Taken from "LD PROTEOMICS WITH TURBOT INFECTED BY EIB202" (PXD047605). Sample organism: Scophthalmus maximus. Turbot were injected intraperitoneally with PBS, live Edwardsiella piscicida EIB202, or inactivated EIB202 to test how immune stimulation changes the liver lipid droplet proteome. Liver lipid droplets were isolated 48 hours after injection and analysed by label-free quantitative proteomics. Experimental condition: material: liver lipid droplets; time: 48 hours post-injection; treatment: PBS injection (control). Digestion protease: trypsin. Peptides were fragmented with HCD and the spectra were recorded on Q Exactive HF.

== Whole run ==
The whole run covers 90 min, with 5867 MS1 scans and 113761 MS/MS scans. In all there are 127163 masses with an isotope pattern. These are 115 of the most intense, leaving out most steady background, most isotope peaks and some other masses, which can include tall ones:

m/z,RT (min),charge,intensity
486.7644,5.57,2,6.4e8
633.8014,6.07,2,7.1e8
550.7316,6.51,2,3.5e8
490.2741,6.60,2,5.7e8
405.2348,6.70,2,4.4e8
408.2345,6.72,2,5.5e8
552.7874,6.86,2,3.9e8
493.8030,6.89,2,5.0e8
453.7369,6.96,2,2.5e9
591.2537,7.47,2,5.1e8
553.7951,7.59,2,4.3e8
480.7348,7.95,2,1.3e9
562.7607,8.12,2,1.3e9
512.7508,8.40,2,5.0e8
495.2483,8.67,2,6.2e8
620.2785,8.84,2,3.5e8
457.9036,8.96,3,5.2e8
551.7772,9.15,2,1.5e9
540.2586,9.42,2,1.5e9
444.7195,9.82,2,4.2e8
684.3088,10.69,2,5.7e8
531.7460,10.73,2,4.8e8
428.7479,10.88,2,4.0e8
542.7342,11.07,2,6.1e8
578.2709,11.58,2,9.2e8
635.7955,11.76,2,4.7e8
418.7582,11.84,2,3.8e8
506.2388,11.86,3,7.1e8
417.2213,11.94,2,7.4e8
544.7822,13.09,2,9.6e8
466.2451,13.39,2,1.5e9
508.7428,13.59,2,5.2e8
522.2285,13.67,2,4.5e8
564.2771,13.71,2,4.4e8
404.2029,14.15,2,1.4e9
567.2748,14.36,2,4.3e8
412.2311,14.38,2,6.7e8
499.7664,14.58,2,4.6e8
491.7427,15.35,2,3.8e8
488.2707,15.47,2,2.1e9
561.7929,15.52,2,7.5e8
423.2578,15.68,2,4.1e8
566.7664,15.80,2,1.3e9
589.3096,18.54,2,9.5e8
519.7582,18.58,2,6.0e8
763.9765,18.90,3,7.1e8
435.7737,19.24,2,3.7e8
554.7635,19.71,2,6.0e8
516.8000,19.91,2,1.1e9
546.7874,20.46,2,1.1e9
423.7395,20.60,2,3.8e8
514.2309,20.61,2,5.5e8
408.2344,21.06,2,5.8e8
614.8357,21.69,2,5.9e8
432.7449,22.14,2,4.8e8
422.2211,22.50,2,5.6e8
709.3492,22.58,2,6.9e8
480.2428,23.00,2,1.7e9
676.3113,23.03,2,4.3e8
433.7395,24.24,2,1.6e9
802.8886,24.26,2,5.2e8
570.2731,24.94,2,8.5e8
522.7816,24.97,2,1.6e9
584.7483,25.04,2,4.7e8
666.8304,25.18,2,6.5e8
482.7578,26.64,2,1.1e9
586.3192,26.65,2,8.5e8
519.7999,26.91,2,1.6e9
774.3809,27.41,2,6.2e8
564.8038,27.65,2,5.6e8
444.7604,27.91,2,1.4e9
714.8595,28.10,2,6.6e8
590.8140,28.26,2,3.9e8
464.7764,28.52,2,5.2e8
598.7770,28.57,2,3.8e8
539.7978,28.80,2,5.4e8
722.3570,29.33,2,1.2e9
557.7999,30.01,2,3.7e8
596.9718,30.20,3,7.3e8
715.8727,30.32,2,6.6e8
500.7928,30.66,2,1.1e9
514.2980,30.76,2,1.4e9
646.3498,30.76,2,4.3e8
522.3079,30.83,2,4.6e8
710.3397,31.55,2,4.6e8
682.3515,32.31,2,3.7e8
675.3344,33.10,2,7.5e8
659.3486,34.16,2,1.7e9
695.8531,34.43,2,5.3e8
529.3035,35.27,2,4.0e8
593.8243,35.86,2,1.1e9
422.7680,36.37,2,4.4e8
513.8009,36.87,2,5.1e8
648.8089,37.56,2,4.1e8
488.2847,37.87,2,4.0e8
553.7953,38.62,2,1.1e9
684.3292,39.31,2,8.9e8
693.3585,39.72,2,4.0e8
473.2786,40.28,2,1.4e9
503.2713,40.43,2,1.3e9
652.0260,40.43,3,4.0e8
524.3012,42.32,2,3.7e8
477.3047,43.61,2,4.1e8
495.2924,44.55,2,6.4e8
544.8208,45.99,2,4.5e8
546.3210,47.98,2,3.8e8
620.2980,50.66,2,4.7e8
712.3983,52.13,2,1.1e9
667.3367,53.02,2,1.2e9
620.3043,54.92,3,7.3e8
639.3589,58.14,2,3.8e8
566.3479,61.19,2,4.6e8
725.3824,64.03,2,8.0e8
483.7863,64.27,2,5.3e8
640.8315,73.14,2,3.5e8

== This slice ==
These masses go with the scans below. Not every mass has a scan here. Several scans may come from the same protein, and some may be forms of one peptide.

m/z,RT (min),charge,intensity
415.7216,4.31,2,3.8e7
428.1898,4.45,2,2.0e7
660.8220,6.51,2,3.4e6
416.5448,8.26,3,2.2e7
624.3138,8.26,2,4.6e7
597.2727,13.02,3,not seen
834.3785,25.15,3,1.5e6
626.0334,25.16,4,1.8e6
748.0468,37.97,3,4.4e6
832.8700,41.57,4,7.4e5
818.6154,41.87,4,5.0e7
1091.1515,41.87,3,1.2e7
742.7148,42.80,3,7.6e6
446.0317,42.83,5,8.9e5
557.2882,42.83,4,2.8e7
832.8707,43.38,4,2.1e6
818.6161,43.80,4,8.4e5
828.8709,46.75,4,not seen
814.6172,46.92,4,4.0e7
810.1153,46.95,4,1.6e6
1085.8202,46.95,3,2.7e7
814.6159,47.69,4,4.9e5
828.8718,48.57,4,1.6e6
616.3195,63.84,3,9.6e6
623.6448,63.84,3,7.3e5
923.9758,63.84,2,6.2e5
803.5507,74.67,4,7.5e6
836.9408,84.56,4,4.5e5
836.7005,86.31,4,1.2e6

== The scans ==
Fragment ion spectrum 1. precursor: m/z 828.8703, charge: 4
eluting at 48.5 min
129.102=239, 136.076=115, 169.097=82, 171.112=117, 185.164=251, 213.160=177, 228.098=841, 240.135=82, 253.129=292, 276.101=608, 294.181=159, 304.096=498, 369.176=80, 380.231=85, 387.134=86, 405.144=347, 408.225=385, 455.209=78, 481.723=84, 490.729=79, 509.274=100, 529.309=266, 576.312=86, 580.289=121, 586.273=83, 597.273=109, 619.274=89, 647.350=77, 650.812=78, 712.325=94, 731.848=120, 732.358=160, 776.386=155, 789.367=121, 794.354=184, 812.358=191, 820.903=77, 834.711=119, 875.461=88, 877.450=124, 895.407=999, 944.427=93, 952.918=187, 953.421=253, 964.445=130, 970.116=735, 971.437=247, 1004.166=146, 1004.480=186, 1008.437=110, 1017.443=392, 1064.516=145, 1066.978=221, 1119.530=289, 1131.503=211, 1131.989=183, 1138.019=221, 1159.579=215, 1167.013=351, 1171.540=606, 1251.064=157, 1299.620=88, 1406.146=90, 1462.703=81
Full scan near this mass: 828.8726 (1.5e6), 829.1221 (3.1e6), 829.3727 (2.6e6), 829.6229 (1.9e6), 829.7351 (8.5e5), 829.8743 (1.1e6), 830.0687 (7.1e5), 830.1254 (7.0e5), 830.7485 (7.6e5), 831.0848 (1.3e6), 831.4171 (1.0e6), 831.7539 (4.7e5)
Interpretation: [+57.0215]-DMTPPVNPAAEVEDPDDYKPEDWDERPK (low); else D[+57.0215]MTPPVNPAAEVEDPDDYKPEDWDERPK (very low); else DM[+57.0215]TPPVNPAAEVEDPDDYKPEDWDERPK (very low)
The peaks do not settle the modification site.
Protein: Calnexin (F2P81_008372, A0A6A4T240), if the peptide is right
Fragment annotation, taking the likeliest candidate: 129.102 -> y1-H2O | 136.076 -> Imm-Y | 169.097 -> int. PA | 240.135 -> int. PAA | 276.101 -> a2 | 294.181 -> int. PPV | 304.096 -> b2 | 369.176 -> int. PAAE | 387.134 -> b3-H2O | 405.144 -> b3 | 408.225 -> int. PPVN | 529.309 -> y4 | 576.312 -> int. PPVNPA | 586.273 -> y9²⁺ | 597.273 -> y14³⁺ | 619.274 -> int. PDDYK | 731.848 -> y11²⁺ | 789.367 -> y12²⁺ | 794.354 -> b7-H2O | 812.358 -> b7 | 895.407 -> y14²⁺ | 952.918 -> y15²⁺ | 953.421 -> y15²⁺ 13C | 970.116 -> y25³⁺ | 1008.437 -> y16-H2O²⁺ | 1017.443 -> y16²⁺ | 1066.978 -> y17²⁺ | 1131.503 -> y18²⁺ | 1167.013 -> y19²⁺ | 1171.540 -> y9 | 1251.064 -> y21²⁺ | 1299.620 -> y10 | 1406.146 -> y24²⁺ | 1462.703 -> y11

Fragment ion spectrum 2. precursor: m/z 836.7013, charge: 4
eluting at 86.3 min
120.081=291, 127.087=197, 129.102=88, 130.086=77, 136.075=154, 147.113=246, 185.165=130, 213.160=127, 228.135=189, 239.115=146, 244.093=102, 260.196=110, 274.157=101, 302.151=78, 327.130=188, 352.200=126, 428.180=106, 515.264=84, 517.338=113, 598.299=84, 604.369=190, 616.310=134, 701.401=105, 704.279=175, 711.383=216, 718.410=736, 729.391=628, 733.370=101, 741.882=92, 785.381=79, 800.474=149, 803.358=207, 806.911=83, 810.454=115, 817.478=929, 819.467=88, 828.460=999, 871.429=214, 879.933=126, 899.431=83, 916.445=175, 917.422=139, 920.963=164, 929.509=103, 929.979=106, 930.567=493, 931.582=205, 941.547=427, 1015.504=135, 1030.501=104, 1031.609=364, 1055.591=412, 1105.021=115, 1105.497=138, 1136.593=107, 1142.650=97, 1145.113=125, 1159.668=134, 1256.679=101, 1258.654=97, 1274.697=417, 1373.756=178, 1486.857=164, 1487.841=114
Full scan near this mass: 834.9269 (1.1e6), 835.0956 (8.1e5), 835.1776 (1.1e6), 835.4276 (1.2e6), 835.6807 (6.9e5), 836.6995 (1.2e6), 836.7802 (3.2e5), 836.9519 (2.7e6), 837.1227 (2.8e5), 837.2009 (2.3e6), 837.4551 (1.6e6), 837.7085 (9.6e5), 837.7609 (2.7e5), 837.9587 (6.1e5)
Interpretation: THLYTLVLNPDNTFEVLVDQTLVNSGSLLK (high)
Protein: Calnexin (F2P81_008372, A0A6A4T240)
Fragment annotation: 120.081 -> Imm-F | 129.102 -> y1-H2O | 130.086 -> y1-NH3 | 136.075 -> Imm-Y | 147.113 -> y1 | 185.165 -> int. LV-CO | 213.160 -> int. LV | 228.135 -> int. LN | 239.115 -> b2 | 244.093 -> int. DQ | 260.196 -> y2 | 327.130 -> int. NPD | 352.200 -> b3 | 428.180 -> int. PDNT | 515.264 -> b4 | 517.338 -> y5 | 598.299 -> b5-H2O | 604.369 -> y6 | 616.310 -> b5 | 701.401 -> a6 | 711.383 -> b6-H2O | 718.410 -> y7 | 729.391 -> b6 | 733.370 -> b13-NH3²⁺ | 741.882 -> b13²⁺ | 806.911 -> b14-NH3²⁺ | 810.454 -> b7-H2O | 817.478 -> y8 | 828.460 -> b7 | 871.429 -> b15-NH3²⁺ | 879.933 -> b15²⁺ | 920.963 -> b16-NH3²⁺ | 930.567 -> y9 | 941.547 -> b8 | 1031.609 -> y10 | 1055.591 -> b9 | 1136.593 -> y21-NH3²⁺ | 1142.650 -> y11-NH3 | 1145.113 -> y21²⁺ | 1159.668 -> y11 | 1256.679 -> y12-H2O | 1258.654 -> y23²⁺ | 1274.697 -> y12 | 1373.756 -> y13 | 1486.857 -> y14

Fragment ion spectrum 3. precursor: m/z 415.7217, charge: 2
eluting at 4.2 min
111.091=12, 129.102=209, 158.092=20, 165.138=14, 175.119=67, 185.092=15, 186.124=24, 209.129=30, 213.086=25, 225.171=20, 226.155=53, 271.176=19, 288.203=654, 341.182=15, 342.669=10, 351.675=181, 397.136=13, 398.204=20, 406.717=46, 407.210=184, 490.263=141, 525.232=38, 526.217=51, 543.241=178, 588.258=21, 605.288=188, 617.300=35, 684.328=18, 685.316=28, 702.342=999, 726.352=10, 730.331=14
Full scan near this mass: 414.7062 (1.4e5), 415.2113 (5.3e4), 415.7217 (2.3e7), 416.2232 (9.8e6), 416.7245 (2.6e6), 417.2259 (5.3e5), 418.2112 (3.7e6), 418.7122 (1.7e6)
Interpretation: KPDSDLR (high)
Protein: Calnexin (F2P81_008372, A0A6A4T240)
Fragment annotation: 158.092 -> y1-NH3 | 175.119 -> y1 | 185.092 -> int. PD-CO | 209.129 -> b2-NH3 | 213.086 -> int. PD | 226.155 -> b2 | 271.176 -> y2-NH3 | 288.203 -> y2 | 341.182 -> b3 | 342.669 -> y6-H2O²⁺ | 351.675 -> y6²⁺ | 406.717 -> p-H2O²⁺ | 407.210 -> p-NH3²⁺ | 490.263 -> y4 | 525.232 -> b5-H2O | 526.217 -> b5-NH3 | 543.241 -> b5 | 588.258 -> y5-NH3 | 605.288 -> y5 | 684.328 -> y6-H2O | 685.316 -> y6-NH3 | 702.342 -> y6

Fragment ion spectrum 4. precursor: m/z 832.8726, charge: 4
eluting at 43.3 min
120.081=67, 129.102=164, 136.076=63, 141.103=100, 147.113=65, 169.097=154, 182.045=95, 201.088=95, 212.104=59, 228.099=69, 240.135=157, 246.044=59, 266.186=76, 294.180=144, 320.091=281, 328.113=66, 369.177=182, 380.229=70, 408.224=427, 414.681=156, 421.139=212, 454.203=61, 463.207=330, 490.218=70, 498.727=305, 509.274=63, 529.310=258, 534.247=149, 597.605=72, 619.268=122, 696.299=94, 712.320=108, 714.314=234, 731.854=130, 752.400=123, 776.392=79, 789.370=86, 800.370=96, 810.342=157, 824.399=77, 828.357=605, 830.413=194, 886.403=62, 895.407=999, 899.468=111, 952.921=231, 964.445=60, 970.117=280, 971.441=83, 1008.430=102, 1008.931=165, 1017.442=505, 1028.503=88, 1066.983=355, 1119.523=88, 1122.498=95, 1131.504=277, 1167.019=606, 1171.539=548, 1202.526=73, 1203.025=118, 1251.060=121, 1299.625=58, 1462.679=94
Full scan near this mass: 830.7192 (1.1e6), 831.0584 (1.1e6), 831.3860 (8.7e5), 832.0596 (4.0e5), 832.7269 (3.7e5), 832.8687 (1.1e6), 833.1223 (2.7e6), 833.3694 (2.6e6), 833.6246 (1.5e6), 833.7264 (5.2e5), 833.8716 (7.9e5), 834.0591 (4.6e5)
Interpretation: [+57.0215]-DM[+15.9949]TPPVNPAAEVEDPDDYKPEDWDERPK (low); else D[+57.0215]M[+15.9949]TPPVNPAAEVEDPDDYKPEDWDERPK (very low)
The peaks do not settle the modification site.
Protein: Calnexin (F2P81_008372, A0A6A4T240)
Fragment annotation, taking the likeliest candidate: 129.102 -> y1-H2O | 136.076 -> Imm-Y | 141.103 -> int. PA-CO | 147.113 -> y1 | 169.097 -> int. PA | 201.088 -> int. AE | 212.104 -> int. NP | 240.135 -> int. PAA | 294.180 -> int. PPV | 320.091 -> b2 | 328.113 -> int. DPD | 369.177 -> int. PAAE | 408.224 -> int. PPVN | 421.139 -> b3 | 529.310 -> y4 | 696.299 -> b6-H2O | 714.314 -> b6 | 731.854 -> y11²⁺ | 789.370 -> y12²⁺ | 810.342 -> b7-H2O | 828.357 -> b7 | 830.413 -> y6 | 886.403 -> y14-H2O²⁺ | 895.407 -> y14²⁺ | 952.921 -> y15²⁺ | 970.117 -> y25³⁺ | 1008.430 -> y16-H2O²⁺ | 1008.931 -> y16-NH3²⁺ | 1017.442 -> y16²⁺ | 1066.983 -> y17²⁺ | 1122.498 -> y18-H2O²⁺ | 1131.504 -> y18²⁺ | 1167.019 -> y19²⁺ | 1171.539 -> y9 | 1202.526 -> y20²⁺ | 1203.025 -> y20²⁺ 13C | 1251.060 -> y21²⁺ | 1299.625 -> y10 | 1462.679 -> y11

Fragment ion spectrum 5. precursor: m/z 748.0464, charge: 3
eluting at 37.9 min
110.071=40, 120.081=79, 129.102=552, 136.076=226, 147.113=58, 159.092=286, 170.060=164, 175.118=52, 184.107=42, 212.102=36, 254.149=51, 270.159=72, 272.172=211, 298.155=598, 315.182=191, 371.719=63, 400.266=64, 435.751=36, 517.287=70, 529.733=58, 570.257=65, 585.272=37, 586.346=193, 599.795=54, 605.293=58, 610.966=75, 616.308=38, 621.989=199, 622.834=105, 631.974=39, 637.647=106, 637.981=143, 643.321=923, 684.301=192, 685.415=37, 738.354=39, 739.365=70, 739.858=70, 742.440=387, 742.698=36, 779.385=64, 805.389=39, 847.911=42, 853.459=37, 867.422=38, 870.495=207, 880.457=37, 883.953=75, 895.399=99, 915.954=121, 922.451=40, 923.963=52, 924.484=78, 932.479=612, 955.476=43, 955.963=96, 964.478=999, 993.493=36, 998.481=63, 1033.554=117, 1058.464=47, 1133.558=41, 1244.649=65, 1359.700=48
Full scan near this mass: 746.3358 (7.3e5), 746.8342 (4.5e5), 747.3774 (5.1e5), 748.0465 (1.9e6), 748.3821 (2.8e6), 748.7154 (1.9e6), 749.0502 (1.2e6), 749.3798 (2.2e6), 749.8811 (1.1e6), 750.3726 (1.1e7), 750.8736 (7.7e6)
Interpretation: WKPPM[+15.9949]IDNPNYQGVWKPR (high)
Protein: Calnexin (F2P81_008372, A0A6A4T240)
Fragment annotation: 136.076 -> Imm-Y | 159.092 -> Imm-W | 175.118 -> y1 | 184.107 -> int. NP-CO | 212.102 -> int. NP | 272.172 -> y2 | 298.155 -> b2-NH3 | 315.182 -> b2 | 371.719 -> y6²⁺ | 400.266 -> y3 | 435.751 -> y7²⁺ | 517.287 -> y8²⁺ | 570.257 -> int. PPM[+15.9949]ID | 586.346 -> y4 | 605.293 -> b10²⁺ | 610.966 -> y15³⁺ | 622.834 -> y10²⁺ | 643.321 -> y16³⁺ | 684.301 -> int. PPM[+15.9949]IDN | 685.415 -> y5 | 742.440 -> y6 | 853.459 -> y7-NH3 | 867.422 -> y14²⁺ | 870.495 -> y7 | 883.953 -> y15-CH4SO²⁺ | 915.954 -> y15²⁺ | 932.479 -> y16-CH4SO²⁺ | 955.476 -> y16-H2O²⁺ | 955.963 -> y16-NH3²⁺ | 964.478 -> y16²⁺ | 998.481 -> b8 | 1033.554 -> y8 | 1244.649 -> y10

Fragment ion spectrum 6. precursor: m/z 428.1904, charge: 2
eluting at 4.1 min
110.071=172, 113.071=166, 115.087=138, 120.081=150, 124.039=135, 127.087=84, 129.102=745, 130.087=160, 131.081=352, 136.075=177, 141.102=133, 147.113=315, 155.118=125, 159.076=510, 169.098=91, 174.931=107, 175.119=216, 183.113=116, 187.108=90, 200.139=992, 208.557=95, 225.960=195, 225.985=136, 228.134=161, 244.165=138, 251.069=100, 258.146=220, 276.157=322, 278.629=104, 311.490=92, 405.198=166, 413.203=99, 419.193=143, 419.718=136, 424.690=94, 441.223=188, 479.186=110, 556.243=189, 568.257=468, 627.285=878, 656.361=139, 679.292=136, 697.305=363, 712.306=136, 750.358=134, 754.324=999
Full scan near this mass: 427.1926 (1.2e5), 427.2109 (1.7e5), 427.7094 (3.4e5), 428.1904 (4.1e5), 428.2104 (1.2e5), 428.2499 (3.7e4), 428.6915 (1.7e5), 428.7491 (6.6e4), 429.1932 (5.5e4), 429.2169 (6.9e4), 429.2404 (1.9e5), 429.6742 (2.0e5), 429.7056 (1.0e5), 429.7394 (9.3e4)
Interpretation: TGEYEEK (high)
Protein: Calnexin (F2P81_008372, A0A6A4T240)
Fragment annotation: 129.102 -> y1-H2O | 130.087 -> y1-NH3 | 131.081 -> a2 | 136.075 -> Imm-Y | 147.113 -> y1 | 159.076 -> b2 | 258.146 -> y2-H2O | 276.157 -> y2 | 405.198 -> y3 | 568.257 -> y4 | 679.292 -> y5-H2O | 697.305 -> y5 | 754.324 -> y6

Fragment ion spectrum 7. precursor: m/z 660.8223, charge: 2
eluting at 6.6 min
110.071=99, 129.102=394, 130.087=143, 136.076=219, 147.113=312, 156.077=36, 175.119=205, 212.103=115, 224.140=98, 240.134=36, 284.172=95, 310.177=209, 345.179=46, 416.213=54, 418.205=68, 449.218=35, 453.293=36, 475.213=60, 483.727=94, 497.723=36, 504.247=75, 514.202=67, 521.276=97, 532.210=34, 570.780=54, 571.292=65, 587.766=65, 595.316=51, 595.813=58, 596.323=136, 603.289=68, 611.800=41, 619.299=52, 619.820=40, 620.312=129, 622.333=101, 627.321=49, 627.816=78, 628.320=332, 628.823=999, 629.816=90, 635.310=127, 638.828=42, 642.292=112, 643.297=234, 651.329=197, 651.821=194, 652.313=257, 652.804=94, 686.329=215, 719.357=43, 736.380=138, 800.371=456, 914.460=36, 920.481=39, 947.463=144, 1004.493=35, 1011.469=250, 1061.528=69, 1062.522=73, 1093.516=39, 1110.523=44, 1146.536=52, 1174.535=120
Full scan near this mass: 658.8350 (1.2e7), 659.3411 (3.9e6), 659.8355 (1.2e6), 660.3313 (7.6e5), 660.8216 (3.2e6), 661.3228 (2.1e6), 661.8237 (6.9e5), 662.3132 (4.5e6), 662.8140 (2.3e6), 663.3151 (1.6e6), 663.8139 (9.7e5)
Interpretation: [+57.0215]-RPM[+15.9949]IDNPNYK (low)
Protein: Calnexin (F2P81_008372, A0A6A4T240), if the peptide is right
Fragment annotation: 129.102 -> y1-H2O | 130.087 -> y1-NH3 | 136.076 -> Imm-Y | 147.113 -> y1 | 310.177 -> y2 | 449.218 -> b7²⁺ | 497.723 -> b8-NH3²⁺ | 504.247 -> y4-NH3 | 521.276 -> y4 | 571.292 -> b4 | 587.766 -> b9²⁺ | 622.333 -> b5-CH4SO | 628.823 -> p-CH4SO²⁺ | 635.310 -> y5 | 651.821 -> p-H2O²⁺ | 652.313 -> p-NH3²⁺ | 686.329 -> b5 | 800.371 -> b6 | 947.463 -> b8-CH4SO | 1011.469 -> b8 | 1146.536 -> a9 | 1174.535 -> b9

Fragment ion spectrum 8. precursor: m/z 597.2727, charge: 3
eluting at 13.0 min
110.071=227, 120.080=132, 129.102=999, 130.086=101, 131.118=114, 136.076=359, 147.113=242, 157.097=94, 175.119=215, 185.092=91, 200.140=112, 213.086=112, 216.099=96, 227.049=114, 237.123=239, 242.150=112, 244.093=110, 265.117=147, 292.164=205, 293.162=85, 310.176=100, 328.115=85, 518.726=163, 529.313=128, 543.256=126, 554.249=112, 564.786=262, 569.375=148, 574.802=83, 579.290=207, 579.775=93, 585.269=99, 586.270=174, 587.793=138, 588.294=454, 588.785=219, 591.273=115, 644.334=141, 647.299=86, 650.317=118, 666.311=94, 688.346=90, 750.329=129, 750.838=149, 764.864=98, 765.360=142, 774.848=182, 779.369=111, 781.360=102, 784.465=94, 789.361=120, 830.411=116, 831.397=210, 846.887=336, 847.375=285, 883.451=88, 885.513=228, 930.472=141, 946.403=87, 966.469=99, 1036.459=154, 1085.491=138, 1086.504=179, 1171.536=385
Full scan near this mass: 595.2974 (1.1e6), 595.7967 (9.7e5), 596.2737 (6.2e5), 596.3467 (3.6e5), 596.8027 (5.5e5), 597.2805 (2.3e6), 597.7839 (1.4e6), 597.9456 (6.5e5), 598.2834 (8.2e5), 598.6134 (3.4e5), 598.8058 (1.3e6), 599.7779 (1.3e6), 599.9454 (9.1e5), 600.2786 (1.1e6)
Interpretation: PDDYKPEDWDERPK (high)
Protein: Calnexin (F2P81_008372, A0A6A4T240)
Fragment annotation: 129.102 -> y1-H2O | 130.086 -> y1-NH3 | 136.076 -> Imm-Y | 147.113 -> y1 | 185.092 -> a2 | 213.086 -> b2 | 328.115 -> b3 | 529.313 -> y4 | 586.270 -> y9²⁺ | 591.273 -> p-H2O³⁺ | 644.334 -> y5 | 650.317 -> y10²⁺ | 789.361 -> y12²⁺ | 830.411 -> y6 | 1171.536 -> y9

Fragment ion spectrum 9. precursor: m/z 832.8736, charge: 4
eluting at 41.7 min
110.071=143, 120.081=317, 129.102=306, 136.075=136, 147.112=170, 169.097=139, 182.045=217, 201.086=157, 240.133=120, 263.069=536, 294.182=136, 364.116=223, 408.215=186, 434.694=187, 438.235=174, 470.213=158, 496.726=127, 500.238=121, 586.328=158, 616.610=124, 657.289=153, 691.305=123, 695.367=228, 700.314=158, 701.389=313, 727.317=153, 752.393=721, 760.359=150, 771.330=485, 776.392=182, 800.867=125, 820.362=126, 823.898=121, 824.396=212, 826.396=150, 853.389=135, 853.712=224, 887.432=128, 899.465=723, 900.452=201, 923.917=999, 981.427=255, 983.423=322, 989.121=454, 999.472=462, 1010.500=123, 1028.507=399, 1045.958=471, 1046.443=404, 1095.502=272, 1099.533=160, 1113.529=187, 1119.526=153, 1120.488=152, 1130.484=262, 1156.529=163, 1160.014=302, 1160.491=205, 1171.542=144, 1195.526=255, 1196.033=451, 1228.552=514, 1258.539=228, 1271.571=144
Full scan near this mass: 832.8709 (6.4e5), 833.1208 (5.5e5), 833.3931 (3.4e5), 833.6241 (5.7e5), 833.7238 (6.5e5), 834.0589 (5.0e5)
Interpretation: DM[+15.9949]TPPVNPAAEVEDPDDYKPEDWDE[+57.0215]RPK (medium)
Protein: Calnexin (F2P81_008372, A0A6A4T240), if the peptide is right
Fragment annotation: 129.102 -> y1-H2O | 136.075 -> Imm-Y | 147.112 -> y1 | 240.133 -> int. PAA | 263.069 -> b2 | 294.182 -> int. PPV | 364.116 -> b3 | 586.328 -> y4 | 657.289 -> b6 | 760.359 -> y11²⁺ | 771.330 -> b7 | 853.389 -> y21³⁺ | 887.432 -> y6 | 923.917 -> y14²⁺ | 981.427 -> y15²⁺ | 989.121 -> y25³⁺ | 1045.958 -> y16²⁺ | 1095.502 -> y17²⁺ | 1160.014 -> y18²⁺ | 1195.526 -> y19²⁺ | 1196.033 -> y19²⁺ 13C | 1228.552 -> y9

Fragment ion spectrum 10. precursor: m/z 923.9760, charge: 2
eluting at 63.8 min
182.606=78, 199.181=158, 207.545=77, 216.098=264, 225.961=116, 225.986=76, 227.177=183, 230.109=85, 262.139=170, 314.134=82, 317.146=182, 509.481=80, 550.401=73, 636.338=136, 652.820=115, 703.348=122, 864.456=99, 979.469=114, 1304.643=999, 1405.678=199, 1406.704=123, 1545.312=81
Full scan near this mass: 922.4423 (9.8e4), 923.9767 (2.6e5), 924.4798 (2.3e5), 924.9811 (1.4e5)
Interpretation: LLSQTPDLDLDQFVDK (fairly high)
Protein: Calnexin (F2P81_008372, A0A6A4T240)
Fragment annotation: 199.181 -> a2 | 216.098 -> int. SQ | 227.177 -> b2 | 262.139 -> y2 | 314.134 -> int. TPD | 317.146 -> int. SQT | 636.338 -> y5 | 652.820 -> y11²⁺ | 703.348 -> y12²⁺ | 864.456 -> y7 | 979.469 -> y8 | 1304.643 -> y11 | 1405.678 -> y12

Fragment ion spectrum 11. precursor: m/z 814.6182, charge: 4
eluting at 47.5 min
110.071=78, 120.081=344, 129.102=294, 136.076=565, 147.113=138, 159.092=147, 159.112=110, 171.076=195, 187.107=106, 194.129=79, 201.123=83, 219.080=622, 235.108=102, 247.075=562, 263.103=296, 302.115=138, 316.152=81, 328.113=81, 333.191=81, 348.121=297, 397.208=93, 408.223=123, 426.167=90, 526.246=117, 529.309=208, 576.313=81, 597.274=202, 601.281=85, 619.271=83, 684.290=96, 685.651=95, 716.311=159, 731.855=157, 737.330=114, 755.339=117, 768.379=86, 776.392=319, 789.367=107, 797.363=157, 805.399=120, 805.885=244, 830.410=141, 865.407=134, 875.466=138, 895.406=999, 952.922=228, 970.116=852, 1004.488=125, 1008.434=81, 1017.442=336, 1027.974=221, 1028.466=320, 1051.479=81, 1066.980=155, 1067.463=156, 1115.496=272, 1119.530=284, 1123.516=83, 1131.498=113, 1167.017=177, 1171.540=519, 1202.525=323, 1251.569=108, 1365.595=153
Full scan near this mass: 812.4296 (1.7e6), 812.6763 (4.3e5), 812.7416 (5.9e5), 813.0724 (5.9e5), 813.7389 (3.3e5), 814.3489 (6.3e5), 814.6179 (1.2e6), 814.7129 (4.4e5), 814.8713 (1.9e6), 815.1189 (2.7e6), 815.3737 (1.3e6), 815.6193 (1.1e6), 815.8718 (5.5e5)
Against scan 8, this peptide measures about 1465.65 Da heavier. The peaks in common include scan 8's y1, y4, y6, y9 and y12²⁺.
Interpretation: DMTPPVNPAAEVEDPDDYKPEDWDERPK (high)
Protein: Calnexin (F2P81_008372, A0A6A4T240)
Fragment annotation: 129.102 -> y1-H2O | 136.076 -> Imm-Y | 147.113 -> y1 | 159.092 -> Imm-W | 219.080 -> a2 | 247.075 -> b2 | 302.115 -> int. DW | 328.113 -> int. DPD | 348.121 -> b3 | 408.223 -> int. PPVN | 529.309 -> y4 | 576.313 -> int. PPVNPA | 597.274 -> y14³⁺ | 619.271 -> int. PDDYK | 731.855 -> y11²⁺ | 737.330 -> b7-H2O | 755.339 -> b7 | 789.367 -> y12²⁺ | 830.410 -> y6 | 895.406 -> y14²⁺ | 952.922 -> y15²⁺ | 970.116 -> y25³⁺ | 1008.434 -> y16-H2O²⁺ | 1017.442 -> y16²⁺ | 1066.980 -> y17²⁺ | 1123.516 -> b11 | 1131.498 -> y18²⁺ | 1167.017 -> y19²⁺ | 1171.540 -> y9 | 1202.525 -> y20²⁺

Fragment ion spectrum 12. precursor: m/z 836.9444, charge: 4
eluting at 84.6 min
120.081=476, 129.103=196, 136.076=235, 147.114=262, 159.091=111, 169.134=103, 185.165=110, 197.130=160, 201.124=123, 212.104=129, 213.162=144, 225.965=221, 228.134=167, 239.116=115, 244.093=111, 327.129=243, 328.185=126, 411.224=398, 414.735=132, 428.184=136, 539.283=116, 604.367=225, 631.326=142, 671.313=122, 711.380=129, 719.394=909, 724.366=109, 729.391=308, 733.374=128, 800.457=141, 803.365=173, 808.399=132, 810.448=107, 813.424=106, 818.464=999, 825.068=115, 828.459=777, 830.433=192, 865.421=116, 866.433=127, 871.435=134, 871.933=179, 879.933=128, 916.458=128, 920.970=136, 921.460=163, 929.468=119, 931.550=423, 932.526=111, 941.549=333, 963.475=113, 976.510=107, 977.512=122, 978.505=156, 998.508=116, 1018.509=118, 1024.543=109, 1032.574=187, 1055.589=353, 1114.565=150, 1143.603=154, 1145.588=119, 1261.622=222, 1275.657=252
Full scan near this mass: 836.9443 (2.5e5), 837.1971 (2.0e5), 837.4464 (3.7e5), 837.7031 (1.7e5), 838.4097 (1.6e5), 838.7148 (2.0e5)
Against scan 2, the neutral mass is about 0.97 Da heavier. Shared peaks include scan 2's b2, b6, b7, b8, b9, b15²⁺, y1 and y6. Shifted by that mass: that scan's y7 to 719.394, y8 to 818.464, y9 to 931.550, y10 to 1032.574, y12 to 1275.657.
Interpretation: THLYTLVLNPDNTFEVLVDQTLVN[+0.9840]SGSLLK (fairly high)
Protein: Calnexin (F2P81_008372, A0A6A4T240)
Fragment annotation: 120.081 -> Imm-F | 129.103 -> y1-H2O | 136.076 -> Imm-Y | 147.114 -> y1 | 185.165 -> int. LV-CO | 201.124 -> int. SL | 212.104 -> int. NP | 213.162 -> int. LV | 228.134 -> int. LN | 239.116 -> b2 | 244.093 -> int. DQ | 327.129 -> int. NPD | 328.185 -> int. LVD | 414.735 -> b7²⁺ | 604.367 -> y6 | 711.380 -> b6-H2O | 719.394 -> y7 | 729.391 -> b6 | 733.374 -> b13-NH3²⁺ | 800.457 -> y8-H2O | 810.448 -> b7-H2O | 818.464 -> y8 | 828.459 -> b7 | 871.435 -> b15-NH3²⁺ | 871.933 -> b15-NH3²⁺ 13C | 879.933 -> b15²⁺ | 920.970 -> b16-NH3²⁺ | 929.468 -> b16²⁺ | 931.550 -> y9 | 941.549 -> b8 | 977.512 -> b17-NH3²⁺ | 1032.574 -> y10 | 1055.589 -> b9 | 1143.603 -> y11-NH3 | 1145.588 -> y21²⁺ | 1275.657 -> y12

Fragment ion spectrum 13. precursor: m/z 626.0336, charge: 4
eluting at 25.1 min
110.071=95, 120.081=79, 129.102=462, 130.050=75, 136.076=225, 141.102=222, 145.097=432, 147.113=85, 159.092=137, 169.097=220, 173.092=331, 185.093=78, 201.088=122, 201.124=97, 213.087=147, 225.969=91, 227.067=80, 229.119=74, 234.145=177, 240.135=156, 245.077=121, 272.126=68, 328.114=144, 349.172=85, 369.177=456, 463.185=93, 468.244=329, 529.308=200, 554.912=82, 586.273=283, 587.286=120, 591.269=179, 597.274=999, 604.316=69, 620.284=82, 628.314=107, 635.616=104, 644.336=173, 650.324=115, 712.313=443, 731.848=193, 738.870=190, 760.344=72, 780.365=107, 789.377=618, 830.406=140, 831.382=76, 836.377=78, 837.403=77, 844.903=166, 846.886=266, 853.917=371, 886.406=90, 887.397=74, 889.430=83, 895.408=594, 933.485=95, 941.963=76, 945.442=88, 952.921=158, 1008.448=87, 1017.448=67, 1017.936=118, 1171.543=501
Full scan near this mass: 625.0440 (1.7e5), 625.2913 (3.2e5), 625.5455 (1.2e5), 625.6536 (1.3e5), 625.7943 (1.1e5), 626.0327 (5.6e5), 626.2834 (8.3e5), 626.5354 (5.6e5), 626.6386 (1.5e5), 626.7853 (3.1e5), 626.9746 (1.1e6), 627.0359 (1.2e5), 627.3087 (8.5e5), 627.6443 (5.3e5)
Compared with scan 8, this peptide measures about 711.31 Da heavier. The peaks in common include scan 8's y1, y4, y5, y6, y9, y9²⁺, y10²⁺ and y12²⁺.
Interpretation: PAAEVEDPDDYKPEDWDERPK (high)
Protein: Calnexin (F2P81_008372, A0A6A4T240)
Fragment annotation: 129.102 -> y1-H2O | 136.076 -> Imm-Y | 141.102 -> a2 | 147.113 -> y1 | 159.092 -> Imm-W | 169.097 -> b2 | 173.092 -> int. AE-CO | 185.093 -> int. DP-CO | 201.088 -> int. AE | 201.124 -> int. EV-CO | 213.087 -> int. DP | 227.067 -> int. ED-H2O | 229.119 -> int. EV | 240.135 -> b3 | 245.077 -> int. ED | 272.126 -> int. AAE | 328.114 -> int. DPD | 369.177 -> b4 | 468.244 -> b5 | 529.308 -> y4 | 586.273 -> y9²⁺ | 597.274 -> y14³⁺ | 635.616 -> y15³⁺ | 644.336 -> y5 | 650.324 -> y10²⁺ | 712.313 -> b7 | 731.848 -> y11²⁺ | 780.365 -> y12-H2O²⁺ | 789.377 -> y12²⁺ | 830.406 -> y6 | 846.886 -> y13²⁺ | 886.406 -> y14-H2O²⁺ | 895.408 -> y14²⁺ | 945.442 -> y7 | 952.921 -> y15²⁺ | 1008.448 -> y16-H2O²⁺ | 1017.448 -> y16²⁺ | 1171.543 -> y9

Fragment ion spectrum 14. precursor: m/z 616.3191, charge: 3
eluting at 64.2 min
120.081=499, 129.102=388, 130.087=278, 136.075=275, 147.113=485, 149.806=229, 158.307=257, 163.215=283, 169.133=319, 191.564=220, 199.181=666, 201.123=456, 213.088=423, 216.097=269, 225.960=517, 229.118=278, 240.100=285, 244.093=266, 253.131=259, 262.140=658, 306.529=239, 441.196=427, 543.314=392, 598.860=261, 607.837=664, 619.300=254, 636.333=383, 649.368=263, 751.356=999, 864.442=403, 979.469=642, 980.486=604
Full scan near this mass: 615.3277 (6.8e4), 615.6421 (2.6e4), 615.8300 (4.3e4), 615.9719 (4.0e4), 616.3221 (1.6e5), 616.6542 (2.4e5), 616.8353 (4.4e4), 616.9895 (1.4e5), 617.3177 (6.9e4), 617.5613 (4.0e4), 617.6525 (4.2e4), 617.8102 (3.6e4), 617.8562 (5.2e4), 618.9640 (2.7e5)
Same neutral mass as scan 10, in a different charge state and at about the same time. The peaks in common include scan 10's y2, y5, y7 and y8.
Interpretation: LLSQTPDLDLDQFVDK (fairly high)
Protein: Calnexin (F2P81_008372, A0A6A4T240)
Fragment annotation: 120.081 -> Imm-F | 129.102 -> y1-H2O | 130.087 -> y1-NH3 | 147.113 -> y1 | 199.181 -> a2 | 201.123 -> int. LS | 213.088 -> int. PD | 216.097 -> int. SQ | 229.118 -> int. DL | 244.093 -> int. DQ | 262.140 -> y2 | 441.196 -> int. PDLD | 543.314 -> b5 | 619.300 -> y5-NH3 | 636.333 -> y5 | 751.356 -> y6 | 864.442 -> y7 | 979.469 -> y8

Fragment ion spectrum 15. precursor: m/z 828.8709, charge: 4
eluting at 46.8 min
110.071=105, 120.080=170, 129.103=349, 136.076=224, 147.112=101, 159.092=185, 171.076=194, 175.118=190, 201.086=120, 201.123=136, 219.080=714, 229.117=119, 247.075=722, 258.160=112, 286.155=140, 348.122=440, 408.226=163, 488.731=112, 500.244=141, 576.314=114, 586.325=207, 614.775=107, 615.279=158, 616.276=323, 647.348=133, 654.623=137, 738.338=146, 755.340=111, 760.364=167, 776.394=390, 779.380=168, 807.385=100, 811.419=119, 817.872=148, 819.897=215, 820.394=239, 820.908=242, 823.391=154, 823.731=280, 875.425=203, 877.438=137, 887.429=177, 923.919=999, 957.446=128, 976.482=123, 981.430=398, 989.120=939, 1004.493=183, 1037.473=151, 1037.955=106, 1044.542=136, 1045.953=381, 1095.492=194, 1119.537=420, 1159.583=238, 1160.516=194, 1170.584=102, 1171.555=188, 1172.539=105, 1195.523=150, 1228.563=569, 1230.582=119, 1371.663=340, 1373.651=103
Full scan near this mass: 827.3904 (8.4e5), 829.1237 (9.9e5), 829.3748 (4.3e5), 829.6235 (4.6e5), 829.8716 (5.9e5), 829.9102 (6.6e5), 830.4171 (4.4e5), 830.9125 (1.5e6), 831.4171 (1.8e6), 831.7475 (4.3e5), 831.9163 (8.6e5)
Against scan 11, the neutral mass is about 57.01 Da heavier. Recurring here: that scan's b2, b3, b7 and y1. Moved by the same mass, divided by the ion's charge: scan 11's y4 to 586.325, y6 to 887.429, y9 to 1228.563, y11²⁺ to 760.364, y12²⁺ to 817.872.
Interpretation: DMTPPVNPAAEVEDPDDYKPEDWDE[+57.0215]RPK (medium)
Protein: Calnexin (F2P81_008372, A0A6A4T240), if the peptide is right
Fragment annotation: 129.103 -> y1-H2O | 136.076 -> Imm-Y | 147.112 -> y1 | 159.092 -> Imm-W | 201.086 -> int. AE | 201.123 -> int. EV-CO | 219.080 -> a2 | 229.117 -> int. EV | 247.075 -> b2 | 348.122 -> b3 | 408.226 -> int. PPVN | 576.314 -> int. PPVNPA | 586.325 -> y4 | 614.775 -> y9²⁺ | 615.279 -> y9²⁺ 13C | 616.276 -> y14³⁺ | 654.623 -> y15³⁺ | 755.340 -> b7 | 760.364 -> y11²⁺ | 817.872 -> y12²⁺ | 887.429 -> y6 | 923.919 -> y14²⁺ | 981.430 -> y15²⁺ | 989.120 -> y25³⁺ | 1045.953 -> y16²⁺ | 1095.492 -> y17²⁺ | 1195.523 -> y19²⁺ | 1228.563 -> y9

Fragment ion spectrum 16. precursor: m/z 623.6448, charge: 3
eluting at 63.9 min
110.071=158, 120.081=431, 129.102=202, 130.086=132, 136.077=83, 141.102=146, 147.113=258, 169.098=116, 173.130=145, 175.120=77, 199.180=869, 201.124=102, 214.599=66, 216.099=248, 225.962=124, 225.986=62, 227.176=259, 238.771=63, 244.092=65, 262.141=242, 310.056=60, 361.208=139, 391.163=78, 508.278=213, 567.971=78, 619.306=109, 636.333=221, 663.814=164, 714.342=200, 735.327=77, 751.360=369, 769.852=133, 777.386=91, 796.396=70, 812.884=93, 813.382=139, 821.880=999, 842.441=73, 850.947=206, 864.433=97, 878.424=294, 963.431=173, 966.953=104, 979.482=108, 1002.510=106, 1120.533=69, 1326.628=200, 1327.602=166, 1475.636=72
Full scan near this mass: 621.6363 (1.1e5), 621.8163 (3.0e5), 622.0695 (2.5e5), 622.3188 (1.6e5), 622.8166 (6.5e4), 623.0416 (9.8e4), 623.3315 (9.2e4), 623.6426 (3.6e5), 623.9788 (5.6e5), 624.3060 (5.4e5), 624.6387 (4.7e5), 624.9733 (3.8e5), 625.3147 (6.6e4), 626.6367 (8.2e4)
Against scan 10, this peptide measures about 21.98 Da heavier. Shared peaks include that scan's b2, y2, y5 and y8. Shifted by that mass, divided by the ion's charge: scan 10's y11 to 1326.628, y11²⁺ to 663.814, y12²⁺ to 714.342.
Interpretation: LLSQTPDLDLDQFVDK with a sodium ion in place of a proton (+21.982 Da); the site is not settled (fairly high)
Protein: Calnexin (F2P81_008372, A0A6A4T240)
Fragment annotation: 120.081 -> Imm-F | 129.102 -> y1-H2O | 130.086 -> y1-NH3 | 147.113 -> y1 | 173.130 -> int. LS-CO | 199.180 -> a2 | 201.124 -> int. LS | 216.099 -> int. SQ | 227.176 -> b2 | 244.092 -> int. DQ | 262.141 -> y2 | 361.208 -> y3 | 391.163 -> int. DQF | 508.278 -> y4 | 619.306 -> y5-NH3 | 636.333 -> y5 | 663.814 -> y11²⁺ | 714.342 -> y12²⁺ | 751.360 -> y6 | 769.852 -> y13-NH3²⁺ | 777.386 -> b7 | 812.884 -> y14-H2O²⁺ | 813.382 -> y14-NH3²⁺ | 821.880 -> y14²⁺ | 864.433 -> y7 | 878.424 -> y15²⁺ | 979.482 -> y8 | 1326.628 -> y11

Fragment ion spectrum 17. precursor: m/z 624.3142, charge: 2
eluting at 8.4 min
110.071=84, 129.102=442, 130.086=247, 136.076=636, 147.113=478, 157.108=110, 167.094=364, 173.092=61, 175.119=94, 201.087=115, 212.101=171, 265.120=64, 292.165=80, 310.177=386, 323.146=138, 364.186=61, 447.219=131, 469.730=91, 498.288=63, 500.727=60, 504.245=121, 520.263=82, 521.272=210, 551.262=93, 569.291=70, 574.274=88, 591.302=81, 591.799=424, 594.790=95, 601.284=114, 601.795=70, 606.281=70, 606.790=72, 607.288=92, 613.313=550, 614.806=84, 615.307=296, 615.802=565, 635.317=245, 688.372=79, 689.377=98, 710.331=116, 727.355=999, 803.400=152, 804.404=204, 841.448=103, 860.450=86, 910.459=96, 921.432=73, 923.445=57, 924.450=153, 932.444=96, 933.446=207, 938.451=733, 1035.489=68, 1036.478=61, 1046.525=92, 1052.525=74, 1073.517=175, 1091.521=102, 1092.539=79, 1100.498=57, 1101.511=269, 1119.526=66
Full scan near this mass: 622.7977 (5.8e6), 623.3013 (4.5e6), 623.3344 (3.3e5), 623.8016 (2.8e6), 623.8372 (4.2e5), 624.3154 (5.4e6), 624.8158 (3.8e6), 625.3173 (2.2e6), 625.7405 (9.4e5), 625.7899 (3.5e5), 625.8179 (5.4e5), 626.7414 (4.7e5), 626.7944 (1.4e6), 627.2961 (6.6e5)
Interpretation: RPMIDNPNYK (high)
Protein: Calnexin (F2P81_008372, A0A6A4T240)
Fragment annotation: 129.102 -> y1-H2O | 130.086 -> y1-NH3 | 136.076 -> Imm-Y | 147.113 -> y1 | 212.101 -> int. NP | 292.165 -> y2-H2O | 310.177 -> y2 | 364.186 -> b6²⁺ | 469.730 -> b8²⁺ | 498.288 -> b4 | 504.245 -> y4-NH3 | 521.272 -> y4 | 551.262 -> b9²⁺ | 613.313 -> b5 | 615.307 -> p-H2O²⁺ | 615.802 -> p-NH3²⁺ | 635.317 -> y5 | 710.331 -> b6-NH3 | 727.355 -> b6 | 910.459 -> a8 | 921.432 -> b8-NH3 | 938.451 -> b8 | 1073.517 -> y9-H2O | 1091.521 -> y9 | 1101.511 -> b9

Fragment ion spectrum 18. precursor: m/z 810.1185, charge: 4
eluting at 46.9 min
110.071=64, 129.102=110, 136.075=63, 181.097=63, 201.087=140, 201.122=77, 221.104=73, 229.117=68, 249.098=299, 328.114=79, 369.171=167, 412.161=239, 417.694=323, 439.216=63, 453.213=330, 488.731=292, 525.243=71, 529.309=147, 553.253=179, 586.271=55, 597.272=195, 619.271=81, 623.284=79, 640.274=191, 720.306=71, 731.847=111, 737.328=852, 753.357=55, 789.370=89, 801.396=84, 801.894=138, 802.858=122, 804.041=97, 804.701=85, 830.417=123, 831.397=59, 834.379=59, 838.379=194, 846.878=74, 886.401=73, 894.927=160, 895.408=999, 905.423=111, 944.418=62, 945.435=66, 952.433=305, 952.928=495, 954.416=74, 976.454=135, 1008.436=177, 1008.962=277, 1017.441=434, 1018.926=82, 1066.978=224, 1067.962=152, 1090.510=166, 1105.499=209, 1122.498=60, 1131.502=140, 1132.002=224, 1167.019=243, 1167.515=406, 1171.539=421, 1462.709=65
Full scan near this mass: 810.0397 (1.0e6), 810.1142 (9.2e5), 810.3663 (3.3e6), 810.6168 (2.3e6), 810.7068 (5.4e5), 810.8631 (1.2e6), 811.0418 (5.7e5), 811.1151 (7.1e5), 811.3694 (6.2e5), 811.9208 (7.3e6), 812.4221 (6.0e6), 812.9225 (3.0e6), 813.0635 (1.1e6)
Compared with scan 11, this peptide measures about 18.00 Da lighter. Recurring here: that scan's y12²⁺, y14²⁺, y14³⁺, y15²⁺, y16²⁺, y17²⁺, y18²⁺ and y19²⁺. Shifted by that mass: scan 11's b7 to 737.328, b11 to 1105.499.
Interpretation: DMT[-18.0106]PPVNPAAEVEDPDDYKPEDWDERPK (low); else D[-18.0106]MTPPVNPAAEVEDPDDYKPEDWDERPK (very low)
The peaks do not settle the modification site.
Protein: Calnexin (F2P81_008372, A0A6A4T240)
Fragment annotation, taking the likeliest candidate: 129.102 -> y1-H2O | 136.075 -> Imm-Y | 181.097 -> int. T[-18.0106]P | 201.087 -> int. AE | 201.122 -> int. EV-CO | 229.117 -> int. EV | 328.114 -> int. DPD | 529.309 -> y4 | 586.271 -> y9²⁺ | 597.272 -> y14³⁺ | 619.271 -> int. PDDYK | 623.284 -> b6 | 720.306 -> b7-NH3 | 731.847 -> y11²⁺ | 737.328 -> b7 | 789.370 -> y12²⁺ | 830.417 -> y6 | 834.379 -> b8 | 838.379 -> y13-NH3²⁺ | 846.878 -> y13²⁺ | 886.401 -> y14-H2O²⁺ | 895.408 -> y14²⁺ | 905.423 -> b9 | 944.418 -> y15-NH3²⁺ | 945.435 -> y7 | 952.928 -> y15²⁺ | 976.454 -> b10 | 1008.436 -> y16-H2O²⁺ | 1017.441 -> y16²⁺ | 1066.978 -> y17²⁺ | 1105.499 -> b11 | 1122.498 -> y18-H2O²⁺ | 1131.502 -> y18²⁺ | 1132.002 -> y18²⁺ 13C | 1167.019 -> y19²⁺ | 1167.515 -> y19²⁺ 13C | 1171.539 -> y9 | 1462.709 -> y11

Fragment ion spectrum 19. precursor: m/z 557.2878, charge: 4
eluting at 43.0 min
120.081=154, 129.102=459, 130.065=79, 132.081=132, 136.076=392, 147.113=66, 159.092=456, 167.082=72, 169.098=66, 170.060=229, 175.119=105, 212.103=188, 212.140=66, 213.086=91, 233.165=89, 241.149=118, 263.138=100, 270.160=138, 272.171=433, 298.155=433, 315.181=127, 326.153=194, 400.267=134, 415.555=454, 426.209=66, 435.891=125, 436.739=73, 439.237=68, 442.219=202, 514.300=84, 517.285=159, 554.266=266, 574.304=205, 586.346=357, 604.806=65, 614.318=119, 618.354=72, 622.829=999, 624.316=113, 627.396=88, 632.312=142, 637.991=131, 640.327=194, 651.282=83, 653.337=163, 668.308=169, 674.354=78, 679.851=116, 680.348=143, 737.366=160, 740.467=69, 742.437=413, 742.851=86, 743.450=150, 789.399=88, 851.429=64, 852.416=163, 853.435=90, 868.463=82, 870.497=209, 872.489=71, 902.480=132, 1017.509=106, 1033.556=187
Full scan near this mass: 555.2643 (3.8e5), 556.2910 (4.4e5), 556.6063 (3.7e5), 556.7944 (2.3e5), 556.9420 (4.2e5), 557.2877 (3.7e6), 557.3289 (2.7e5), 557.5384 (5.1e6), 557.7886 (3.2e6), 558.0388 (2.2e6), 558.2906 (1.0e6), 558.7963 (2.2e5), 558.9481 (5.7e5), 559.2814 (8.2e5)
Compared with scan 5, this peptide measures about 16.00 Da lighter. Shared peaks include scan 5's y2, y3, y4, y6, y7, y8, y8²⁺ and y10²⁺. Moved by the same mass, divided by the ion's charge: that scan's y16³⁺ to 637.991.
Interpretation: WKPPMIDNPNYQGVWKPR (high)
Protein: Calnexin (F2P81_008372, A0A6A4T240)
Fragment annotation: 136.076 -> Imm-Y | 159.092 -> Imm-W | 175.119 -> y1 | 212.103 -> int. NP | 272.171 -> y2 | 298.155 -> b2-NH3 | 315.181 -> b2 | 326.153 -> int. PPM | 400.267 -> y3 | 415.555 -> y10³⁺ | 426.209 -> b7-NH3²⁺ | 439.237 -> int. PPMI | 517.285 -> y8²⁺ | 554.266 -> int. PPMID | 574.304 -> y9²⁺ | 586.346 -> y4 | 614.318 -> y10-NH3²⁺ | 622.829 -> y10²⁺ | 637.991 -> y16³⁺ | 640.327 -> b5 | 668.308 -> int. PPMIDN | 679.851 -> y11²⁺ | 680.348 -> y11²⁺ 13C | 737.366 -> y12²⁺ | 742.437 -> y6 | 742.851 -> b12²⁺ | 870.497 -> y7 | 1017.509 -> b17-H2O²⁺ | 1033.556 -> y8

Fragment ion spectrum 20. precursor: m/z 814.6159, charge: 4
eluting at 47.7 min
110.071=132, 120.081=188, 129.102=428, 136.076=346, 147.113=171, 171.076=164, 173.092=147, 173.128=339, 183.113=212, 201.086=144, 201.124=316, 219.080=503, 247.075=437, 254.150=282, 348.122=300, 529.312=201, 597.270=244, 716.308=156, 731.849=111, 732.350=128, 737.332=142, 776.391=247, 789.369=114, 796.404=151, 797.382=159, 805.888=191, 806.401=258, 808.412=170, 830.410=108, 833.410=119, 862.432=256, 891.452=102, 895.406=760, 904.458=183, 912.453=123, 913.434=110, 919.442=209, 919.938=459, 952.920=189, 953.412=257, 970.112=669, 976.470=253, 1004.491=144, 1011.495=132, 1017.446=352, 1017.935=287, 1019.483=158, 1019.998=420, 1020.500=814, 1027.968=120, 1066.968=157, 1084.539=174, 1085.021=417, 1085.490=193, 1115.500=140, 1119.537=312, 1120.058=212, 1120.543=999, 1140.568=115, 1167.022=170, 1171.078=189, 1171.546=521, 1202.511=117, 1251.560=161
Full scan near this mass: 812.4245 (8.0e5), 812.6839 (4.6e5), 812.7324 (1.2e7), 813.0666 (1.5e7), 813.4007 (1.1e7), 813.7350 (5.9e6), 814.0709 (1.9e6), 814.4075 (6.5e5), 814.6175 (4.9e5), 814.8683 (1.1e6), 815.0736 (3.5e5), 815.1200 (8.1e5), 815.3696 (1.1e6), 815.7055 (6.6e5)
The same precursor as scan 11 and at about the same time. Shared peaks include that scan's y14²⁺, y14³⁺, y15²⁺, y16²⁺, y17²⁺, y19²⁺, y20²⁺ and y25³⁺.
Interpretation: DMTPPVNPAAEVEDPDDYKPEDWDERPK (high)
Protein: Calnexin (F2P81_008372, A0A6A4T240)
Fragment annotation: 129.102 -> y1-H2O | 136.076 -> Imm-Y | 147.113 -> y1 | 219.080 -> a2 | 247.075 -> b2 | 348.122 -> b3 | 529.312 -> y4 | 597.270 -> y14³⁺ | 731.849 -> y11²⁺ | 732.350 -> y11²⁺ 13C | 737.332 -> b7-H2O | 789.369 -> y12²⁺ | 830.410 -> y6 | 895.406 -> y14²⁺ | 952.920 -> y15²⁺ | 970.112 -> y25³⁺ | 976.470 -> b10-H2O | 1017.446 -> y16²⁺ | 1066.968 -> y17²⁺ | 1167.022 -> y19²⁺ | 1171.546 -> y9 | 1202.511 -> y20²⁺

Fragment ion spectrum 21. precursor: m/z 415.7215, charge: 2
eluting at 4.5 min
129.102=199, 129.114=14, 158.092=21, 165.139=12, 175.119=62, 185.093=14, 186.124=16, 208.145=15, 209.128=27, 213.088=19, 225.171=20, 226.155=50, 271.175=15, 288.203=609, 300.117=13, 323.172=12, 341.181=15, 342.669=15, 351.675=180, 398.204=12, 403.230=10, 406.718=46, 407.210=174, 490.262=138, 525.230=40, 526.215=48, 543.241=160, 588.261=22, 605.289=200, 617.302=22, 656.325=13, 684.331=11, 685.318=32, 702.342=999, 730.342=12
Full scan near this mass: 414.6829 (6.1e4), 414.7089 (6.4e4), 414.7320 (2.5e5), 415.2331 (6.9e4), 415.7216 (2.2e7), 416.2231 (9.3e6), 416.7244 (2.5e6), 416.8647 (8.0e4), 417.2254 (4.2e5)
Same precursor as scan 3 and at about the same time. Recurring here: scan 3's b3, b5, y1, y2, y4, y5, y6 and y6²⁺.
Interpretation: KPDSDLR (high)
Protein: Calnexin (F2P81_008372, A0A6A4T240)
Fragment annotation: 129.114 -> Imm-R | 158.092 -> y1-NH3 | 175.119 -> y1 | 185.093 -> int. PD-CO | 208.145 -> b2-H2O | 209.128 -> b2-NH3 | 213.088 -> int. PD | 226.155 -> b2 | 271.175 -> y2-NH3 | 288.203 -> y2 | 300.117 -> int. PDS | 323.172 -> b3-H2O | 341.181 -> b3 | 342.669 -> y6-H2O²⁺ | 351.675 -> y6²⁺ | 403.230 -> y3 | 406.718 -> p-H2O²⁺ | 407.210 -> p-NH3²⁺ | 490.262 -> y4 | 525.230 -> b5-H2O | 526.215 -> b5-NH3 | 543.241 -> b5 | 588.261 -> y5-NH3 | 605.289 -> y5 | 656.325 -> b6 | 684.331 -> y6-H2O | 685.318 -> y6-NH3 | 702.342 -> y6

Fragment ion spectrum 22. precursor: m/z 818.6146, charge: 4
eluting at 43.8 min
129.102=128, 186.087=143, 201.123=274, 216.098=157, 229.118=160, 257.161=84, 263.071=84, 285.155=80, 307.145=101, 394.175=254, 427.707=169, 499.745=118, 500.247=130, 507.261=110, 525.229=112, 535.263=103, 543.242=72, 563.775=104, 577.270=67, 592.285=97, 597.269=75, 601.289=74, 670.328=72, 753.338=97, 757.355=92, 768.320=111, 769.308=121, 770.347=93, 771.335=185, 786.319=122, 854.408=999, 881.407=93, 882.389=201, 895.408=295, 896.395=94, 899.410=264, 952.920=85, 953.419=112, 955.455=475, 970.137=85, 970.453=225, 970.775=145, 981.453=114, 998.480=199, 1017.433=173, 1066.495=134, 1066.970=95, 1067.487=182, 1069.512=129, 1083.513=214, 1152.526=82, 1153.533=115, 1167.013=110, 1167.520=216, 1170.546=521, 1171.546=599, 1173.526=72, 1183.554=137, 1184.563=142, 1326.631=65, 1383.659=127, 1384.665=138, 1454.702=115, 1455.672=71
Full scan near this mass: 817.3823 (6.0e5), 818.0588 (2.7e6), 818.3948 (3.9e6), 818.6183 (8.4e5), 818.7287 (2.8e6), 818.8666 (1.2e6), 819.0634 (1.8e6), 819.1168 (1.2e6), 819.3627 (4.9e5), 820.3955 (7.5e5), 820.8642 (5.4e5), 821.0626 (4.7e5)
Compared with scan 11, this peptide measures about 15.99 Da heavier. The peaks in common include scan 11's y9, y14²⁺, y14³⁺, y15²⁺, y16²⁺, y17²⁺ and y19²⁺. Moved by the same mass: that scan's b7 to 771.335.
Interpretation: DM[+15.9949]TPPVNPAAEVEDPDDYKPEDWDERPK (fairly high)
Protein: Calnexin (F2P81_008372, A0A6A4T240)
Fragment annotation: 129.102 -> y1-H2O | 263.071 -> b2 | 577.270 -> y9-H2O²⁺ | 597.269 -> y14³⁺ | 771.335 -> b7 | 895.408 -> y14²⁺ | 952.920 -> y15²⁺ | 953.419 -> y15²⁺ 13C | 1017.433 -> y16²⁺ | 1066.970 -> y17²⁺ | 1153.533 -> y9-H2O | 1167.013 -> y19²⁺ | 1167.520 -> y19²⁺ 13C | 1171.546 -> y9
Likely interfering peptide: EVANEGDALVAGGVSQTPSYLSC[+57.0215]K/3 at m/z 818.06, with 229.118 -> b2 | 307.145 -> y2 | 394.175 -> y3 | 507.261 -> y4 | 543.242 -> b5 | 670.328 -> y5 | 757.355 -> y6 | 854.408 -> y7 | 899.410 -> b9 | 955.455 -> y8 | 998.480 -> b10 | 1069.512 -> b11 | 1083.513 -> y9 | 1170.546 -> y10 | 1183.554 -> b13 | 1326.631 -> y12 | 1383.659 -> y13 | 1454.702 -> y14

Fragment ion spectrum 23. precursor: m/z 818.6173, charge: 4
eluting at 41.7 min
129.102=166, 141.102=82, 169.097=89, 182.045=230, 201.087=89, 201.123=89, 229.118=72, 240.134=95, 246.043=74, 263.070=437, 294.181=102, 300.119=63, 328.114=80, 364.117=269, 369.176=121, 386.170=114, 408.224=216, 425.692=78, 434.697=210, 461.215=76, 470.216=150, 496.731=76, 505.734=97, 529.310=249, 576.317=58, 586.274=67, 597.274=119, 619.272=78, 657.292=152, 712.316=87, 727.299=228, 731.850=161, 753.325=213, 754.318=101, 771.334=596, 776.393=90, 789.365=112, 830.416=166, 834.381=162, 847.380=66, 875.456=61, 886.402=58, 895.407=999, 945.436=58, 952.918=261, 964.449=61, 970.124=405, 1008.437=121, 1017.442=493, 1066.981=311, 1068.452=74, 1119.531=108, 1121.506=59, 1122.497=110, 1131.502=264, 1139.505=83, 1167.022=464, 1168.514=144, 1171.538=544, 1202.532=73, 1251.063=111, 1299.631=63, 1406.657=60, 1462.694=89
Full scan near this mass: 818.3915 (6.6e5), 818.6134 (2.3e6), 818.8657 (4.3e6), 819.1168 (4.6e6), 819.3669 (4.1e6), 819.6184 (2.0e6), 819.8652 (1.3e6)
The same precursor as scan 22, but 2 min earlier. The peaks in common include scan 22's b7, y9, y14²⁺, y14³⁺, y15²⁺, y16²⁺, y17²⁺ and y19²⁺.
Interpretation: DM[+15.9949]TPPVNPAAEVEDPDDYKPEDWDERPK (high)
Protein: Calnexin (F2P81_008372, A0A6A4T240)
Fragment annotation: 129.102 -> y1-H2O | 141.102 -> int. PA-CO | 169.097 -> int. PA | 201.087 -> int. AE | 201.123 -> int. EV-CO | 229.118 -> int. EV | 240.134 -> int. PAA | 263.070 -> b2 | 294.181 -> int. PPV | 300.119 -> b3-CH4SO | 328.114 -> int. DPD | 364.117 -> b3 | 369.176 -> int. PAAE | 408.224 -> int. PPVN | 529.310 -> y4 | 576.317 -> int. PPVNPA | 586.274 -> y9²⁺ | 597.274 -> y14³⁺ | 619.272 -> int. PDDYK | 657.292 -> b6 | 731.850 -> y11²⁺ | 753.325 -> b7-H2O | 771.334 -> b7 | 789.365 -> y12²⁺ | 830.416 -> y6 | 834.381 -> y21³⁺ | 886.402 -> y14-H2O²⁺ | 895.407 -> y14²⁺ | 945.436 -> y7 | 952.918 -> y15²⁺ | 970.124 -> y25³⁺ | 1008.437 -> y16-H2O²⁺ | 1017.442 -> y16²⁺ | 1066.981 -> y17²⁺ | 1131.502 -> y18²⁺ | 1139.505 -> b11 | 1167.022 -> y19²⁺ | 1171.538 -> y9 | 1202.532 -> y20²⁺ | 1251.063 -> y21²⁺ | 1299.631 -> y10 | 1462.694 -> y11

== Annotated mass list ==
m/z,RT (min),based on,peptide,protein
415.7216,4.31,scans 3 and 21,KPDSDLR,Calnexin (A0A6A4T240)
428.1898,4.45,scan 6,TGEYEEK,Calnexin (A0A6A4T240)
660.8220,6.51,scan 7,[+57.0215]-RPM[+15.9949]IDNPNYK (uncertain),"Calnexin (A0A6A4T240), if the peptide is right"
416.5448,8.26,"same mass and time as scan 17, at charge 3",RPMIDNPNYK,Calnexin (A0A6A4T240)
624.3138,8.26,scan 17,RPMIDNPNYK,Calnexin (A0A6A4T240)
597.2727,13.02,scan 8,PDDYKPEDWDERPK,Calnexin (A0A6A4T240)
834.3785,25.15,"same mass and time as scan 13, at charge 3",PAAEVEDPDDYKPEDWDERPK,Calnexin (A0A6A4T240)
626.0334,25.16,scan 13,PAAEVEDPDDYKPEDWDERPK,Calnexin (A0A6A4T240)
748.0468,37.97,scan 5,WKPPM[+15.9949]IDNPNYQGVWKPR,Calnexin (A0A6A4T240)
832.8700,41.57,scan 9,DM[+15.9949]TPPVNPAAEVEDPDDYKPEDWDE[+57.0215]RPK (uncertain),"Calnexin (A0A6A4T240), if the peptide is right"
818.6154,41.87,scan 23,DM[+15.9949]TPPVNPAAEVEDPDDYKPEDWDERPK,Calnexin (A0A6A4T240)
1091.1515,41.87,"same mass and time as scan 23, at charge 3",DM[+15.9949]TPPVNPAAEVEDPDDYKPEDWDERPK,Calnexin (A0A6A4T240)
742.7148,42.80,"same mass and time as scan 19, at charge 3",WKPPMIDNPNYQGVWKPR,Calnexin (A0A6A4T240)
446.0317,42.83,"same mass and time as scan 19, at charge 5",WKPPMIDNPNYQGVWKPR,Calnexin (A0A6A4T240)
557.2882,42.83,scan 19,WKPPMIDNPNYQGVWKPR,Calnexin (A0A6A4T240)
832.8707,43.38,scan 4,[+57.0215]-DM[+15.9949]TPPVNPAAEVEDPDDYKPEDWDERPK (site uncertain),Calnexin (A0A6A4T240)
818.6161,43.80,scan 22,DM[+15.9949]TPPVNPAAEVEDPDDYKPEDWDERPK,Calnexin (A0A6A4T240)
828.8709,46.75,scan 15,DMTPPVNPAAEVEDPDDYKPEDWDE[+57.0215]RPK (uncertain),"Calnexin (A0A6A4T240), if the peptide is right"
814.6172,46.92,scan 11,DMTPPVNPAAEVEDPDDYKPEDWDERPK,Calnexin (A0A6A4T240)
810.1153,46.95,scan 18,DMT[-18.0106]PPVNPAAEVEDPDDYKPEDWDERPK (site uncertain),Calnexin (A0A6A4T240)
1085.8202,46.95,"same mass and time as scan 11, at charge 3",DMTPPVNPAAEVEDPDDYKPEDWDERPK,Calnexin (A0A6A4T240)
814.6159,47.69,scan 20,DMTPPVNPAAEVEDPDDYKPEDWDERPK,Calnexin (A0A6A4T240)
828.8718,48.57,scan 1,[+57.0215]-DMTPPVNPAAEVEDPDDYKPEDWDERPK (uncertain),"Calnexin (A0A6A4T240), if the peptide is right"
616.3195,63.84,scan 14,LLSQTPDLDLDQFVDK,Calnexin (A0A6A4T240)
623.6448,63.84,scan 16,LLSQTPDLDLDQFVDK + a sodium ion in place of a proton (+21.982 Da) (site open),Calnexin (A0A6A4T240)
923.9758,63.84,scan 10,LLSQTPDLDLDQFVDK,Calnexin (A0A6A4T240)
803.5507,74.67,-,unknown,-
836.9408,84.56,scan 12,THLYTLVLNPDNTFEVLVDQTLVN[+0.9840]SGSLLK,Calnexin (A0A6A4T240)
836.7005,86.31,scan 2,THLYTLVLNPDNTFEVLVDQTLVNSGSLLK,Calnexin (A0A6A4T240)

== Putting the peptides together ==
- Scans 2, 3, 4, 5, 6, 8, 10, 11, 12, 13, 14, 16, 17, 18, 19, 20, 21, 22 and 23: 9 peptides of Calnexin (F2P81_008372, A0A6A4T240). These scans cover residues 173-188, 217-223, 227-233, 241-298, 377-386 and 389-406 of its 610 residues. Scans 1, 7, 9 and 15 may belong here too.